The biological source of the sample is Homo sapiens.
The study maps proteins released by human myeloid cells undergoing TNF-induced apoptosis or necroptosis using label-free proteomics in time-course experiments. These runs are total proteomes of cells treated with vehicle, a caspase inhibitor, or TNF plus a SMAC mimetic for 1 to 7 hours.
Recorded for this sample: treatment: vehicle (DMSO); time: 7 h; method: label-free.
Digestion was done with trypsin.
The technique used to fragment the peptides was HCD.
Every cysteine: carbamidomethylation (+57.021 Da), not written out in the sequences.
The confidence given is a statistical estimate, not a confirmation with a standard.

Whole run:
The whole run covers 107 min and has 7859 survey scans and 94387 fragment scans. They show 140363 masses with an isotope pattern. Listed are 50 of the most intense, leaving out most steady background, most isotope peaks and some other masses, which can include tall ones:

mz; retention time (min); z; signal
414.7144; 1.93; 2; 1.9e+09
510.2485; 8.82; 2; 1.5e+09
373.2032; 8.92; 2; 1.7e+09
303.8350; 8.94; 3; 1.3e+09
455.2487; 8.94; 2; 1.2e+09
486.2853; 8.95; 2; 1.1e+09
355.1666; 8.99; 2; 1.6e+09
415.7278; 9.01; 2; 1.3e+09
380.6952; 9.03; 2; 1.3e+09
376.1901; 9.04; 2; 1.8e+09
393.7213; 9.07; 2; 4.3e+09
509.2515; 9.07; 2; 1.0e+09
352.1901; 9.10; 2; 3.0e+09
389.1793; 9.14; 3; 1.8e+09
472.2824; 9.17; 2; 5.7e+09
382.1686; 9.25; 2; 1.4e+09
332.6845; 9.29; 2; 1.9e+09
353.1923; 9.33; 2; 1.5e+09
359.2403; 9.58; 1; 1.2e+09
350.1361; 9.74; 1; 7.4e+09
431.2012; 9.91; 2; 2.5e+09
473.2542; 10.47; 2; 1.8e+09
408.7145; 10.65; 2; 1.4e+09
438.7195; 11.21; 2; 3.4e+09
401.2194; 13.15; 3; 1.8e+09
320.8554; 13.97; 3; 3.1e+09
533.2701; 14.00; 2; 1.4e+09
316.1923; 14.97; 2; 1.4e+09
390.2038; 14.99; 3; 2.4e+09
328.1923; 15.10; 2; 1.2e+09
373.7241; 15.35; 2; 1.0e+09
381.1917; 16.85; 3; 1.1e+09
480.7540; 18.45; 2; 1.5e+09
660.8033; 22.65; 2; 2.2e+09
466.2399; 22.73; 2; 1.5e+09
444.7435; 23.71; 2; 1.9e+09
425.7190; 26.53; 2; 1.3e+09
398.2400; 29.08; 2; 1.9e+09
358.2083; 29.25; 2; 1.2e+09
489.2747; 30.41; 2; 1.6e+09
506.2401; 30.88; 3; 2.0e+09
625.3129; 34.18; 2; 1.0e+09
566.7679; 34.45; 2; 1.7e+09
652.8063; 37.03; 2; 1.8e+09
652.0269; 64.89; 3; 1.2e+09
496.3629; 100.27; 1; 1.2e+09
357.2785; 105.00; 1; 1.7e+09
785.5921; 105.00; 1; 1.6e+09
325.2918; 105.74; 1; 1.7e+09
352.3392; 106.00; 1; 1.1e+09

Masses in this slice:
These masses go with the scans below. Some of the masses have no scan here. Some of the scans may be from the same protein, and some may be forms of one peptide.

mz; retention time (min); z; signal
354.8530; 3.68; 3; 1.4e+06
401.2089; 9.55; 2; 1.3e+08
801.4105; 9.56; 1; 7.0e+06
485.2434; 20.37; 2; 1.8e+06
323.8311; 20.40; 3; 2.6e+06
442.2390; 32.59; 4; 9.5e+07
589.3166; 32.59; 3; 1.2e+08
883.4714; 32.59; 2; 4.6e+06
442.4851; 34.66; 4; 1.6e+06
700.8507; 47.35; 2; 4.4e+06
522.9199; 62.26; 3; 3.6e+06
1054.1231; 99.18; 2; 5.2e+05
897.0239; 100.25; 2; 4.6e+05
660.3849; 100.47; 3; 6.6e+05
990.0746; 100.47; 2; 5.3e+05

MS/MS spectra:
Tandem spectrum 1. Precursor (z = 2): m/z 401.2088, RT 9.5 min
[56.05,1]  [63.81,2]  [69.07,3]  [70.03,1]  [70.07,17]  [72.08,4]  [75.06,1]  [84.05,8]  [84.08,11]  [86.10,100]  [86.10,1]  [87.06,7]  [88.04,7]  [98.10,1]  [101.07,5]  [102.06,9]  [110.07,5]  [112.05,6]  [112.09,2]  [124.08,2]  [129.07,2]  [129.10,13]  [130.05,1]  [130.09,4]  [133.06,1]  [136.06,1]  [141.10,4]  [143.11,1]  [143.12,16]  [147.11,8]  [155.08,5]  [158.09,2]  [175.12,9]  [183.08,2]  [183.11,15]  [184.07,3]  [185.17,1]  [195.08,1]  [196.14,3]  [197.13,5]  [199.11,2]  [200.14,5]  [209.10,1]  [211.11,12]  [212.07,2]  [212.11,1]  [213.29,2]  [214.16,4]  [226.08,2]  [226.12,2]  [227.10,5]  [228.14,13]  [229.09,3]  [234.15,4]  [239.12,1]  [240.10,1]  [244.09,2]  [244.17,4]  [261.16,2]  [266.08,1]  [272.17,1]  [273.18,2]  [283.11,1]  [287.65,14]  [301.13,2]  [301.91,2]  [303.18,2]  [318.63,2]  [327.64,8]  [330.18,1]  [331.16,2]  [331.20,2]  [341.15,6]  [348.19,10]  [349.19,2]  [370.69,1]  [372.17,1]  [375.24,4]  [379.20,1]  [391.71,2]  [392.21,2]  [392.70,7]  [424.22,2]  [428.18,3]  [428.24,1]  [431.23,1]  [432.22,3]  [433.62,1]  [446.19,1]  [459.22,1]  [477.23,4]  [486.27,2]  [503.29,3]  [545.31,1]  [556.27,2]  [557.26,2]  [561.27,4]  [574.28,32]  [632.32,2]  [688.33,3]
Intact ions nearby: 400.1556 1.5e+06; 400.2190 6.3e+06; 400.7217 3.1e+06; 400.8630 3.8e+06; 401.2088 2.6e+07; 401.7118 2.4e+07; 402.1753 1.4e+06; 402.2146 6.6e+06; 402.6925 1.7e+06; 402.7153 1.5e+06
Rank 1: INPENSK, probability 95%
Fragment matches:
86.10 Imm-L/I
574.28 y5
70.07 Imm-P
287.65 y5(2+)
129.10 y1-H2O
228.14 b2
211.11 b2-NH3
84.08 Imm-K-NH3
348.19 y3
102.06 Imm-E
84.05 Imm-E-H2O
147.11 y1
87.06 Imm-N
341.15 int NPE
200.14 a2
227.10 int PE
477.23 y4
130.09 y1-NH3
234.15 y2
688.33 y6
428.18 int PENS
556.27 y5-H2O
557.26 y5-NH3
199.11 int PE-CO
226.08 int EN-H2O
244.09 int EN
331.16 y3-NH3
330.18 y3-H2O
212.11 int NP
459.22 y4-H2O

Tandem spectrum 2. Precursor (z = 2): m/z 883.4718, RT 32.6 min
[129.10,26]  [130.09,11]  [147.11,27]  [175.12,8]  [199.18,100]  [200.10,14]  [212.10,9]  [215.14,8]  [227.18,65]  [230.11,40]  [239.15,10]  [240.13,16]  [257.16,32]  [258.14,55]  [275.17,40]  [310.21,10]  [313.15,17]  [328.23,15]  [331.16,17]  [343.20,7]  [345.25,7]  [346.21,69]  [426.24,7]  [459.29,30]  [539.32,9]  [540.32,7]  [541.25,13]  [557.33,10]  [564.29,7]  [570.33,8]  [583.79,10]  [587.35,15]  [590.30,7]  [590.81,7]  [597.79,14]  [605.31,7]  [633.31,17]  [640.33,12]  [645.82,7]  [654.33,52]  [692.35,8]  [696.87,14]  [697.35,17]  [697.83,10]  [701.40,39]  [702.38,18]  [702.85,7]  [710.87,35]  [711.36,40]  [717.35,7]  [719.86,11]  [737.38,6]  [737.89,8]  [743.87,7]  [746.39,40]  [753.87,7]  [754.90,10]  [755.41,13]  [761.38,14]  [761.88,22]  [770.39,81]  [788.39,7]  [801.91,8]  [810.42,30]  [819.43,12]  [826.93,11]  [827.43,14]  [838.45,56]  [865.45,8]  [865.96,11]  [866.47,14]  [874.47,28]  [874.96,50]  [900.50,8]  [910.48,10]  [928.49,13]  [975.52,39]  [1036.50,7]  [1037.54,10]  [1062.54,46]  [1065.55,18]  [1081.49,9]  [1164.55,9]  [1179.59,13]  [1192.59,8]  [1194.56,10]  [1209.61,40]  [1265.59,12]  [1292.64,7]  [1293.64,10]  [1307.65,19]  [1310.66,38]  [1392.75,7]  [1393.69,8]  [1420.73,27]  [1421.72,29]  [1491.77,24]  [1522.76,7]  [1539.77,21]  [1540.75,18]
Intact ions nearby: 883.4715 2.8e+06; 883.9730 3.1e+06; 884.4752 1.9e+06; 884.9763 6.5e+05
Rank 1: LITQTFSHHNQLAQK, probability 99%
Fragment matches:
199.18 a2
770.39 y13(2+)
346.21 y3
227.18 b2
838.45 y7
258.14 y2-NH3
654.33 b11(2+)
874.96 p-NH3(2+)
1062.54 y9
746.39 b13(2+)
711.36 b12(2+)+i
230.11 int TQ
1209.61 y10
275.17 y2
701.40 y6
975.52 y8
1310.66 y11
710.87 b12(2+)
257.16 y2-H2O
810.42 b14(2+)
459.29 y4
874.47 p-H2O(2+)
147.11 y1
1420.73 b12
129.10 y1-H2O
1491.77 b13
761.88 y13-NH3(2+)
1539.77 y13
1307.65 b11
1065.55 b9
313.15 int TQT-H2O
331.16 int TQT
328.23 b3
587.35 y5
761.38 y13-H2O(2+)
827.43 y14(2+)+i
200.10 int AQ
1179.59 b10
928.49 b8
130.09 y1-NH3
719.86 y12(2+)
826.93 y14(2+)
910.48 b8-H2O
557.33 b5
1293.64 y11-NH3
310.21 b3-H2O
539.32 b5-H2O
212.10 int TQ-H2O
570.33 y5-NH3
801.91 b14-NH3(2+)
1192.59 y10-NH3
737.89 b13-H2O(2+)+i
215.14 int IT
900.50 a8
1292.64 y11-H2O
590.81 b10(2+)+i
1522.76 y13-NH3
343.20 int ITQ
605.31 y10(2+)
590.30 b10(2+)
1392.75 a12
737.38 b13-H2O(2+)

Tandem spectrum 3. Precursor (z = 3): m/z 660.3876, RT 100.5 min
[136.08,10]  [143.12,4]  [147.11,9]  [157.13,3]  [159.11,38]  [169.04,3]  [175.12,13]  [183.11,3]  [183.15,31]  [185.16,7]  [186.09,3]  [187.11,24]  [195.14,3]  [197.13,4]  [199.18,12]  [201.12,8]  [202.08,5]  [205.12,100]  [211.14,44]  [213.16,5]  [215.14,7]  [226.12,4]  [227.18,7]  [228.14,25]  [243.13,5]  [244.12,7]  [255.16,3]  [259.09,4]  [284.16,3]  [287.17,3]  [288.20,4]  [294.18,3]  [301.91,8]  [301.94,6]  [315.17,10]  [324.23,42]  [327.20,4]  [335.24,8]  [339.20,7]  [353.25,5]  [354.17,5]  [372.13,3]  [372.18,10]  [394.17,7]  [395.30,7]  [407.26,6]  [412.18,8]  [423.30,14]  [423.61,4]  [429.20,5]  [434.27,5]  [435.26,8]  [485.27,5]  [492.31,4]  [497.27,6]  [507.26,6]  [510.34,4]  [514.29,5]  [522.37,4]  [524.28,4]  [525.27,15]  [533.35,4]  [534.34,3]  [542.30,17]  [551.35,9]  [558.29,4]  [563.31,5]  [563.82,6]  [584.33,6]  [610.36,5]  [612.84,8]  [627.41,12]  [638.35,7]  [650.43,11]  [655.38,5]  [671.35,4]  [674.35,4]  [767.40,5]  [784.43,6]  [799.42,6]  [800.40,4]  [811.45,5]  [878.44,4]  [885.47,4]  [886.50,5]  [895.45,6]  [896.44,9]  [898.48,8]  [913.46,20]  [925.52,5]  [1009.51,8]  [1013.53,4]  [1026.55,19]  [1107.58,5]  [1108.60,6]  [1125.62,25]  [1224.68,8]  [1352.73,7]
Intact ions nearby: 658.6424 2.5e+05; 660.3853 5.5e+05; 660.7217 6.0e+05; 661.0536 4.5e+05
Rank 1: GGISNILEELVVQPLLVSV, probability 99%
Fragment matches:
205.12 y2
324.23 int PLL
1125.62 b11
228.14 b3
187.11 y2-H2O
913.46 b9
1026.55 b10
542.30 b6
525.27 b6-NH3
423.30 int PLLV
627.41 y6
315.17 b4
372.18 int LEE
896.44 b9-NH3
1009.51 b10-NH3
1224.68 b12
412.18 b5-NH3
638.35 b7-NH3
339.20 int QPL
1352.73 b13
1108.60 b11-NH3
784.43 b8
895.45 b9-H2O
767.40 b8-NH3
655.38 b7
514.29 a6
354.17 int LEE-H2O
429.20 b5
1107.58 b11-H2O
885.47 a9
524.28 b6-H2O
327.20 int VVQ
287.17 a4

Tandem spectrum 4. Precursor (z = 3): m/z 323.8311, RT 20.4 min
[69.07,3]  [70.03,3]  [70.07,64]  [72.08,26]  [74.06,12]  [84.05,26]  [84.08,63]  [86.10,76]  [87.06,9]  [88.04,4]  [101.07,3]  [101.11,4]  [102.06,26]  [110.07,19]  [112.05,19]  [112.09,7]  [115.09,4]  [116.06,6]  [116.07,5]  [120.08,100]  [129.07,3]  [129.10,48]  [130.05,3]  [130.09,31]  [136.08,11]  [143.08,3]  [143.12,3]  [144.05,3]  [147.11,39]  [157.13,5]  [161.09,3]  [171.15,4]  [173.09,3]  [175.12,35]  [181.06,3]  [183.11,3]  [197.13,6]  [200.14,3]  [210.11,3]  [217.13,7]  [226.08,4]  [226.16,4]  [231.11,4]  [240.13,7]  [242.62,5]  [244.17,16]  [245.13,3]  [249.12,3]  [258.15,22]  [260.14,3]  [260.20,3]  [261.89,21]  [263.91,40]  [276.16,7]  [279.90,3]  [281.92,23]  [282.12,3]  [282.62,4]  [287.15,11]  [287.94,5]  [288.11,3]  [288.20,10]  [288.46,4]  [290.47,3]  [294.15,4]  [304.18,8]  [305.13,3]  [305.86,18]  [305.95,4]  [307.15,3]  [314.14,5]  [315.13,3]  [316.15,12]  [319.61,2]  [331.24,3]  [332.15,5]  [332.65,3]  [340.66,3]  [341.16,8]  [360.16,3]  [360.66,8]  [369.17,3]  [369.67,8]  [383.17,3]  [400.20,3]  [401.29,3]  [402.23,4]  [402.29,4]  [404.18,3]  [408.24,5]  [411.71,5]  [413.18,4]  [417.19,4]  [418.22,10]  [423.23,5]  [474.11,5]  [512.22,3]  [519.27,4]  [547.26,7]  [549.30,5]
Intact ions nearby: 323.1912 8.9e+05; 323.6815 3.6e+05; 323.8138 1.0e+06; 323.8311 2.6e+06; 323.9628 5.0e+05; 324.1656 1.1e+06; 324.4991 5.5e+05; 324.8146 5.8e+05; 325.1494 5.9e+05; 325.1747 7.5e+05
Rank 1: FRNEFEK, probability 98%
Fragment matches:
120.08 Imm-F
84.08 Imm-K-NH3
129.10 y1-H2O
147.11 y1
130.09 y1-NH3
84.05 Imm-E-H2O
102.06 Imm-E
258.15 y2-H2O
74.06 y1(2+)
287.15 b2-NH3
418.22 b3
87.06 Imm-N
304.18 b2
547.26 b4
276.16 y2
112.09 Imm-R-NH3
423.23 y3
411.71 y6(2+)
101.11 Imm-K
519.27 a4
400.20 int RNE

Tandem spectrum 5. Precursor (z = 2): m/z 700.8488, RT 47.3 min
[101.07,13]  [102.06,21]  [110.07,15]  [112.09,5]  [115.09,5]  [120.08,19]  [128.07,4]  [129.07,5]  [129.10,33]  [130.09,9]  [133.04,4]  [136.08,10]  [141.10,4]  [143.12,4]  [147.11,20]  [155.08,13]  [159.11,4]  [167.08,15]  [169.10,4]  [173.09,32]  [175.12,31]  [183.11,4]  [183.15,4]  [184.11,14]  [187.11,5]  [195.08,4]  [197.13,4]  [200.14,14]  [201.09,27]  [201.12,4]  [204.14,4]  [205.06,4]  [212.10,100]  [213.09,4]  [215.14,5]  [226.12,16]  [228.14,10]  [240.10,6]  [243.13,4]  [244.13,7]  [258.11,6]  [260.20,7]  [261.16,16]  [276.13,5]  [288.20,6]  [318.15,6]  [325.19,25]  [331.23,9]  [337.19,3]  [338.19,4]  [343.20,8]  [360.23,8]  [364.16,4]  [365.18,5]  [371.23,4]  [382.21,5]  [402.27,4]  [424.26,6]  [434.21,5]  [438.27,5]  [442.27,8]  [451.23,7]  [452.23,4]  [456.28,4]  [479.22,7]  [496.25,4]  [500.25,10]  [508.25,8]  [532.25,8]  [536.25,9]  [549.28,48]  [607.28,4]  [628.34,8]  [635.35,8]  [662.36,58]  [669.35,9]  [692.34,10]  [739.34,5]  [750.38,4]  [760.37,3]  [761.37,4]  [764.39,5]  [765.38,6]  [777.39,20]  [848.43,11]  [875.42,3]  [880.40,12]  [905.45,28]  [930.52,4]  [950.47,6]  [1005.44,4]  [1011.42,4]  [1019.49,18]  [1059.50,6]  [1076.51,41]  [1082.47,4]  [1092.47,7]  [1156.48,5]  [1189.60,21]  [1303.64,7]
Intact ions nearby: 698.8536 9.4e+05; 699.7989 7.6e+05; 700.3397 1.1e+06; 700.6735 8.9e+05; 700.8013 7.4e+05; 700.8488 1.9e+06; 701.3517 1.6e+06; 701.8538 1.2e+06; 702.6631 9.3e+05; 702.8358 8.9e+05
Rank 1: PNLGNGADLPNYR, probability 99%
Fragment matches:
212.10 b2
662.36 y5
549.28 y4
1076.51 y10
175.12 y1
905.45 y8
325.19 b3
1189.60 y11
777.39 y6
1019.49 y9
200.14 int NL-CO
184.11 a2
101.07 int GA-CO
848.43 y7
136.08 Imm-Y
228.14 int NL
692.34 p-NH3(2+)
536.25 b6-NH3
532.25 y4-NH3
1303.64 y12
479.22 b5-NH3
739.34 b8
382.21 b4
129.07 int GA
365.18 b4-NH3
112.09 Imm-R-NH3
452.23 y3
338.19 y2
496.25 b5
607.28 b7-NH3
195.08 b2-NH3
760.37 y6-NH3

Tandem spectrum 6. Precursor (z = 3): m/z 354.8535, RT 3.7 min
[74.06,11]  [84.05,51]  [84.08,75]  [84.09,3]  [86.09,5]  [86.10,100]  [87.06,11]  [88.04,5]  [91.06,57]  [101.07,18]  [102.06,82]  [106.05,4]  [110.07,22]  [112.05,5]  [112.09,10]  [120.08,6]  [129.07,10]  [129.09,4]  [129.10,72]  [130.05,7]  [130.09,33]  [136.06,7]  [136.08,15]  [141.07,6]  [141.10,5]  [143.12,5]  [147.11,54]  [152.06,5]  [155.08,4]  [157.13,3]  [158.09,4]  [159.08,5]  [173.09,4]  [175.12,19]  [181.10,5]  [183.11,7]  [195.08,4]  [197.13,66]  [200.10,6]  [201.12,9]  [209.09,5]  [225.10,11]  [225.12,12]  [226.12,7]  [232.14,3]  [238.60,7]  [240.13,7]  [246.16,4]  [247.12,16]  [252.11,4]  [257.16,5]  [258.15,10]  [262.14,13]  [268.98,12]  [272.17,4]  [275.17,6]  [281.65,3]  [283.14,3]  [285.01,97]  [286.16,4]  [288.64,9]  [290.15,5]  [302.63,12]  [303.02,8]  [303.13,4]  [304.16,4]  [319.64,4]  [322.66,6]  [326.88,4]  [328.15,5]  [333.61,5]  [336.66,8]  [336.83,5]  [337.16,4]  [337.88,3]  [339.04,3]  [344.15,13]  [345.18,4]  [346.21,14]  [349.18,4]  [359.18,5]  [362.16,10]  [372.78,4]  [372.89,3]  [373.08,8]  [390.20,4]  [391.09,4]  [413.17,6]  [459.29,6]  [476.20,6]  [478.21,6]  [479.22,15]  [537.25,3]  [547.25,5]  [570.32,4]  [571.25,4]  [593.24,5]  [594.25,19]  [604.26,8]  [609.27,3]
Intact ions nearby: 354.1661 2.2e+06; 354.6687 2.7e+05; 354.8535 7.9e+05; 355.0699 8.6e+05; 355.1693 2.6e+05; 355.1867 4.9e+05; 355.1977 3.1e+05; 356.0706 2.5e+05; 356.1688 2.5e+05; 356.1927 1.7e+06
Against scan 2, the neutral mass is about 703.39 Da lighter. The peaks in common include scan 2's y1, y2, y3 and y4. Moved by the same mass, divided by the ion's charge: that scan's b8 to 225.10 (b2 here), b9 to 362.16 (b3 here), b10 to 476.20 (b4 here), b10(2+) to 238.60 (b4(2+) here), b11 to 604.26 (b5 here).
Rank 1: SHHNQLAQK, probability 99%
Fragment matches:
86.10 Imm-L/I
84.08 Imm-K-NH3
129.10 y1-H2O
147.11 y1
84.05 Imm-Q-NH3
130.09 y1-NH3
110.07 Imm-H
101.07 Imm-Q
346.21 y3
344.15 b3-H2O
302.63 b5(2+)
87.06 Imm-N
74.06 y1(2+)
225.10 b2
258.15 y2-NH3
362.16 b3
604.26 b5
238.60 b4(2+)
459.29 y4
275.17 y2
476.20 b4
257.16 y2-H2O
359.18 b6(2+)
570.32 y5-NH3
349.18 p-NH3(3+)

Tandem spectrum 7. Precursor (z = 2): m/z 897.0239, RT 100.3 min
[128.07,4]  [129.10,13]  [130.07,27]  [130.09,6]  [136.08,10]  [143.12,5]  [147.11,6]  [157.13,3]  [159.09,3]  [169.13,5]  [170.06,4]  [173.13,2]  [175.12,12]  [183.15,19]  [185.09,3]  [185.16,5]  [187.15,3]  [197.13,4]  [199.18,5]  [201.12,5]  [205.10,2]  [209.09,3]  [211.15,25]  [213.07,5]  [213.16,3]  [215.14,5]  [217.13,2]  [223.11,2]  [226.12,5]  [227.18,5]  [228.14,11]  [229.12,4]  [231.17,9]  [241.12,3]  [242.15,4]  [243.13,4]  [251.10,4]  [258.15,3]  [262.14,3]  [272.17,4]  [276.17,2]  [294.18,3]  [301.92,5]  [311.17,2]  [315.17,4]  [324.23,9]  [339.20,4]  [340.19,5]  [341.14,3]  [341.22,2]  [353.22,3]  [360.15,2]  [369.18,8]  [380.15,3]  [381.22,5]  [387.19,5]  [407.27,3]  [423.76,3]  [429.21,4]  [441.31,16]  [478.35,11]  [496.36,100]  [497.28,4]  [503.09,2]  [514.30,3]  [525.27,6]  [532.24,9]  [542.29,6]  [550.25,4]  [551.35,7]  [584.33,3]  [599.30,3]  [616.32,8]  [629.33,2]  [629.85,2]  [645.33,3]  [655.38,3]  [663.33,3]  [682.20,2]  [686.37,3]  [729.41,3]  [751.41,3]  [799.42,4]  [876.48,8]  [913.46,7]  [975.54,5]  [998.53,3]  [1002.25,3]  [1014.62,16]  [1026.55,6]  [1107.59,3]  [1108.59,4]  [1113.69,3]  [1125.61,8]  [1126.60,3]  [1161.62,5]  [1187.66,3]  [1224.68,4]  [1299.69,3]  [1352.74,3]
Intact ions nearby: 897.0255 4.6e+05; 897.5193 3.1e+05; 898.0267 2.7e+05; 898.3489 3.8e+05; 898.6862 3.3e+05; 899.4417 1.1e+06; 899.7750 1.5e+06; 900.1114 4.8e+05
Against scan 3, the neutral mass is about 186.11 Da lighter. Recurring here: that scan's b5, b6, b7, b9, b10, b11, b12 and b13. Shifted by that mass: scan 3's y6 to 441.31 (y4 here).
Rank 1: GGISNILEELVVQPLLV, probability 99%
Fragment matches:
441.31 y4
228.14 b3
231.17 y2
1125.61 b11
913.46 b9
1026.55 b10
525.27 b6-NH3
542.29 b6
429.21 b5
1224.68 b12
315.17 b4
1108.59 b11-NH3
1352.74 b13
1107.59 b11-H2O
655.38 b7
213.16 y2-H2O
514.30 a6

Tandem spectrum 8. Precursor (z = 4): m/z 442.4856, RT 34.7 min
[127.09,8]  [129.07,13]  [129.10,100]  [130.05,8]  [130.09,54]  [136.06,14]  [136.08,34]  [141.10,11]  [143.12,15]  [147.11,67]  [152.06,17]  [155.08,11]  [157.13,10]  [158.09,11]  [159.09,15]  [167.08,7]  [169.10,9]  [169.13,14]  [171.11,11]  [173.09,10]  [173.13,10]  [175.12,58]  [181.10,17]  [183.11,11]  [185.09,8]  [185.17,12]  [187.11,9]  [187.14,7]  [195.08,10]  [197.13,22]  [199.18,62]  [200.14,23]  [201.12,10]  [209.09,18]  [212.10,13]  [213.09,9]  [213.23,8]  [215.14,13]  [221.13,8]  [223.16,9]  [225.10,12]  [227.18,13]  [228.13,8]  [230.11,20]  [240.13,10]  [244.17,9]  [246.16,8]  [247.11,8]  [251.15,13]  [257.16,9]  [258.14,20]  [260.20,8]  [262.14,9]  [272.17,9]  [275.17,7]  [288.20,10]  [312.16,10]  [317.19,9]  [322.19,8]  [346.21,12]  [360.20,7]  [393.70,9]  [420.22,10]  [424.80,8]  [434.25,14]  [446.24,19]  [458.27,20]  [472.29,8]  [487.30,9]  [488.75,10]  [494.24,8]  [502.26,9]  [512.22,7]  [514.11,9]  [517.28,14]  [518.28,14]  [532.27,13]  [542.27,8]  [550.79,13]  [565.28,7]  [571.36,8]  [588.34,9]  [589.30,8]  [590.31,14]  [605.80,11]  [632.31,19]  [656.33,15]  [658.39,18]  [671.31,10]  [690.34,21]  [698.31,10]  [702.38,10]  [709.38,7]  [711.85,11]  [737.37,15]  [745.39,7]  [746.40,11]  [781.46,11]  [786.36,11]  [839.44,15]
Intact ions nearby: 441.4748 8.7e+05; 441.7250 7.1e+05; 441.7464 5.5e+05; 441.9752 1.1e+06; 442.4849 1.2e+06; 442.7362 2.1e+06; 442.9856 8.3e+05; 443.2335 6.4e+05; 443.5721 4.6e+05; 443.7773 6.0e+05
Compared with scan 2, the neutral mass is about 0.98 Da heavier. The peaks in common include that scan's b2, b10(2+), y1, y2 and y3. Shifted by that mass, divided by the ion's charge: scan 2's y5 to 588.34, y6 to 702.38, y7 to 839.44, y10(2+) to 605.80.
Rank 1: LITQTFSHHNQ(+0.98)LAQK, probability 70%; or LITQTFSHHN(+0.98)QLAQK, probability 25%
These differ only in where the modification sits.
Fragment matches (top candidate):
129.10 y1-H2O
147.11 y1
199.18 a2
130.09 y1-NH3
258.14 y2-NH3
839.44 y7
656.33 y11(2+)
590.31 b10(2+)
532.27 y9(2+)
227.18 b2
346.21 y3
711.85 y12-NH3(2+)
605.80 y10(2+)
702.38 y6
488.75 y8(2+)
420.22 y7(2+)
257.16 y2-H2O
588.34 y5
494.24 int HNQ(+0.98)L
275.17 y2

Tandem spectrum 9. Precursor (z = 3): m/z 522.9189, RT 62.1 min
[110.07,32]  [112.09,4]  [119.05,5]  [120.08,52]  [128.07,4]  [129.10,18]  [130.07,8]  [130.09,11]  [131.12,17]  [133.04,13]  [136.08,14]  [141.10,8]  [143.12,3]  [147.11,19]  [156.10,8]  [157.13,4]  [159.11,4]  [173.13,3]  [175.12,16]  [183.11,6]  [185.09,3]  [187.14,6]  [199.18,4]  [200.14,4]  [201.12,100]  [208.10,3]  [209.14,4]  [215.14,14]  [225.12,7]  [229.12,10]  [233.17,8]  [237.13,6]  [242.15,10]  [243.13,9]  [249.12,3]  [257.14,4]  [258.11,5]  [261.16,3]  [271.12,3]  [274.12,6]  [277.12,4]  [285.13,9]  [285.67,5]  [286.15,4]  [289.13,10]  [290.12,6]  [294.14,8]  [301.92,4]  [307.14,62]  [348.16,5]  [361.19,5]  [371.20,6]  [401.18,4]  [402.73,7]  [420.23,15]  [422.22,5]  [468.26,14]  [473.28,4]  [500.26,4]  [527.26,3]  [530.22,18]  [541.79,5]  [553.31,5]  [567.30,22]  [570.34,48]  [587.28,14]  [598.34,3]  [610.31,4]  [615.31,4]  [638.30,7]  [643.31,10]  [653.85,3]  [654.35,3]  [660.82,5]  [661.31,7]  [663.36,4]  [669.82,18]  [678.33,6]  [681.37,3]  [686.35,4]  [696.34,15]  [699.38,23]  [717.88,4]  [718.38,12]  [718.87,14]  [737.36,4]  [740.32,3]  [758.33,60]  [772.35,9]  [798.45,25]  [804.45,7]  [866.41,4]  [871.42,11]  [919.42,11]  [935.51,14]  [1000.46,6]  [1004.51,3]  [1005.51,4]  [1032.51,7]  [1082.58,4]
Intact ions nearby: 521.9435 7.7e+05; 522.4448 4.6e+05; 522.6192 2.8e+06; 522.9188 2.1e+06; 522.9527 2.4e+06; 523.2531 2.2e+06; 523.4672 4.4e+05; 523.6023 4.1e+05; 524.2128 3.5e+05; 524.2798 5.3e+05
Rank 1: DIEREDIEFICK, probability 99%
Fragment matches:
201.12 a2
307.14 y2
758.33 b6
120.08 Imm-F
567.30 y4
147.11 y1
530.22 int ERED
129.10 y1-H2O
669.82 y10(2+)
696.34 y5
420.23 y3
215.14 int IE-CO
133.04 Imm-C(cam)
130.09 y1-NH3
871.42 b7
643.31 b5
289.13 y2-H2O
229.12 b2
243.13 int IE
233.17 int FI-CO
225.12 int IE-H2O
661.31 y10-NH3(2+)
678.33 y5-H2O
1000.46 b8
274.12 int IC
290.12 y2-NH3
660.82 y10-H2O(2+)
615.31 a5
277.12 int EF
112.09 Imm-R-NH3
286.15 int ER
401.18 int RED
261.16 int FI
249.12 b4-NH3(2+)
740.32 b6-H2O
Probable second peptide in the scan: IQELFHVEPGLQR/3 at m/z 522.62, with y1 175.12, b2 242.15, b3 371.20, y4 473.28, y5 570.34, y6 699.38, y7 798.45, y8 935.51, y9 1082.58

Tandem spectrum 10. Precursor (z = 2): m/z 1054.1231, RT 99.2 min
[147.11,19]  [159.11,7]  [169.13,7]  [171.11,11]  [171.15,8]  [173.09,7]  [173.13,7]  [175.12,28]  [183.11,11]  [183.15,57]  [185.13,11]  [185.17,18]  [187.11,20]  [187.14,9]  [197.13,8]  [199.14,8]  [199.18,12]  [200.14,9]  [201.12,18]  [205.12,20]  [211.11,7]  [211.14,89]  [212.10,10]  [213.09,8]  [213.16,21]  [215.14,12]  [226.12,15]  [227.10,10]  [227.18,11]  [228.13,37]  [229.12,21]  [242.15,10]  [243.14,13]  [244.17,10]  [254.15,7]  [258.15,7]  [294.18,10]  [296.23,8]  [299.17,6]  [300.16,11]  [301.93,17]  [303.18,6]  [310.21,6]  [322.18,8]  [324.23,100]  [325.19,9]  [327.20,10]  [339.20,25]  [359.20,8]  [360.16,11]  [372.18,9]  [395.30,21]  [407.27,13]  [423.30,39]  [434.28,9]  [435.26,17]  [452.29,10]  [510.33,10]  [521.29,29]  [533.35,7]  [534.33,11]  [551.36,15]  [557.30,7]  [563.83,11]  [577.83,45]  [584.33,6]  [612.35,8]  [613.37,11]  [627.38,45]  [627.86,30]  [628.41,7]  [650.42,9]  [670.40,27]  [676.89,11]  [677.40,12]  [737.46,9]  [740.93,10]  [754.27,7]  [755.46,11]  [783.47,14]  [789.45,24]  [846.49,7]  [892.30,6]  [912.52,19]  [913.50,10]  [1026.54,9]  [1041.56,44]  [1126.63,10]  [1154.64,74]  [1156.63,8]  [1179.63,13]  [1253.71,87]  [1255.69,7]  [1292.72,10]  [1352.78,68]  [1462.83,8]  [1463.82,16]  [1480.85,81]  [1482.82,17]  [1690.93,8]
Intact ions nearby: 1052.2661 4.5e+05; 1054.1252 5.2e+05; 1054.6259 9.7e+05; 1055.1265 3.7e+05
Relative to scan 3, the neutral mass is about 128.09 Da heavier. Shared peaks include scan 3's y2. Shifted by that mass: scan 3's b5 to 557.30 (b6 here), b6 to 670.40 (b7 here), b7 to 783.47 (b8 here), b8 to 912.52 (b9 here), b9 to 1041.56 (b10 here).
Rank 1: KGGISNILEELVVQPLLVSV, probability 99%
Fragment matches:
324.23 int PLL
1253.71 b12
1480.85 b14
1154.64 b11
1352.78 b13
577.83 b11(2+)
1041.56 b10
423.30 int PLLV
228.13 int GGI
521.29 b10(2+)
670.40 b7
339.20 b4-NH3
789.45 b15(2+)
187.11 y2-H2O
205.12 y2
912.52 b9
1463.82 b14-NH3
226.12 b3-NH3
783.47 b8
677.40 b13(2+)+i
676.89 b13(2+)
755.46 y7
510.33 int PLLVS
327.20 int VVQ
740.93 b14(2+)
452.29 int QPLL
737.46 y7-H2O
325.19 int VQP
372.18 int LEE
1462.83 b14-H2O
258.15 int GIS
557.30 b6

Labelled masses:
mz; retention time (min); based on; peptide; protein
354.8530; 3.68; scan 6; SHHNQLAQK; NUDC
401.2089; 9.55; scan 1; INPENSK; NUDC
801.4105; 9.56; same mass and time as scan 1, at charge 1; INPENSK; NUDC
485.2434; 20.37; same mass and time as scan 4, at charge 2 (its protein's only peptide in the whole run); FRNEFEK; PHYH (rests on one peptide)
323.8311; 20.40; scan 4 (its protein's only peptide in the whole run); FRNEFEK; PHYH (rests on one peptide)
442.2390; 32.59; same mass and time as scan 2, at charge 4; LITQTFSHHNQLAQK; NUDC
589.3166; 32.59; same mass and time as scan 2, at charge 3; LITQTFSHHNQLAQK; NUDC
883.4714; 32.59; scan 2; LITQTFSHHNQLAQK; NUDC
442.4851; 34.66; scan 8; LITQTFSHHNQ(+0.98)LAQK (site uncertain); NUDC
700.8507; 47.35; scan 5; PNLGNGADLPNYR; NUDC
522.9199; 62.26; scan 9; DIEREDIEFICK; CCT4
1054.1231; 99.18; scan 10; KGGISNILEELVVQPLLVSV; CCT4
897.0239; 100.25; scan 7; GGISNILEELVVQPLLV; CCT4
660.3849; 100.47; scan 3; GGISNILEELVVQPLLVSV; CCT4
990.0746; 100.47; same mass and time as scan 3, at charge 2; GGISNILEELVVQPLLVSV; CCT4

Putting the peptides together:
- Scans 1, 2, 5, 6 and 8: 4 peptides of Nuclear migration protein nudC (NUDC, Q9Y266). These scans cover residues 54-68, 161-173 and 269-275 of its 331 residues.
- Scans 3, 7, 9 and 10: 4 peptides of T-complex protein 1 subunit delta (CCT4, P50991). These scans cover residues 327-338 and 497-516 of its 539 residues.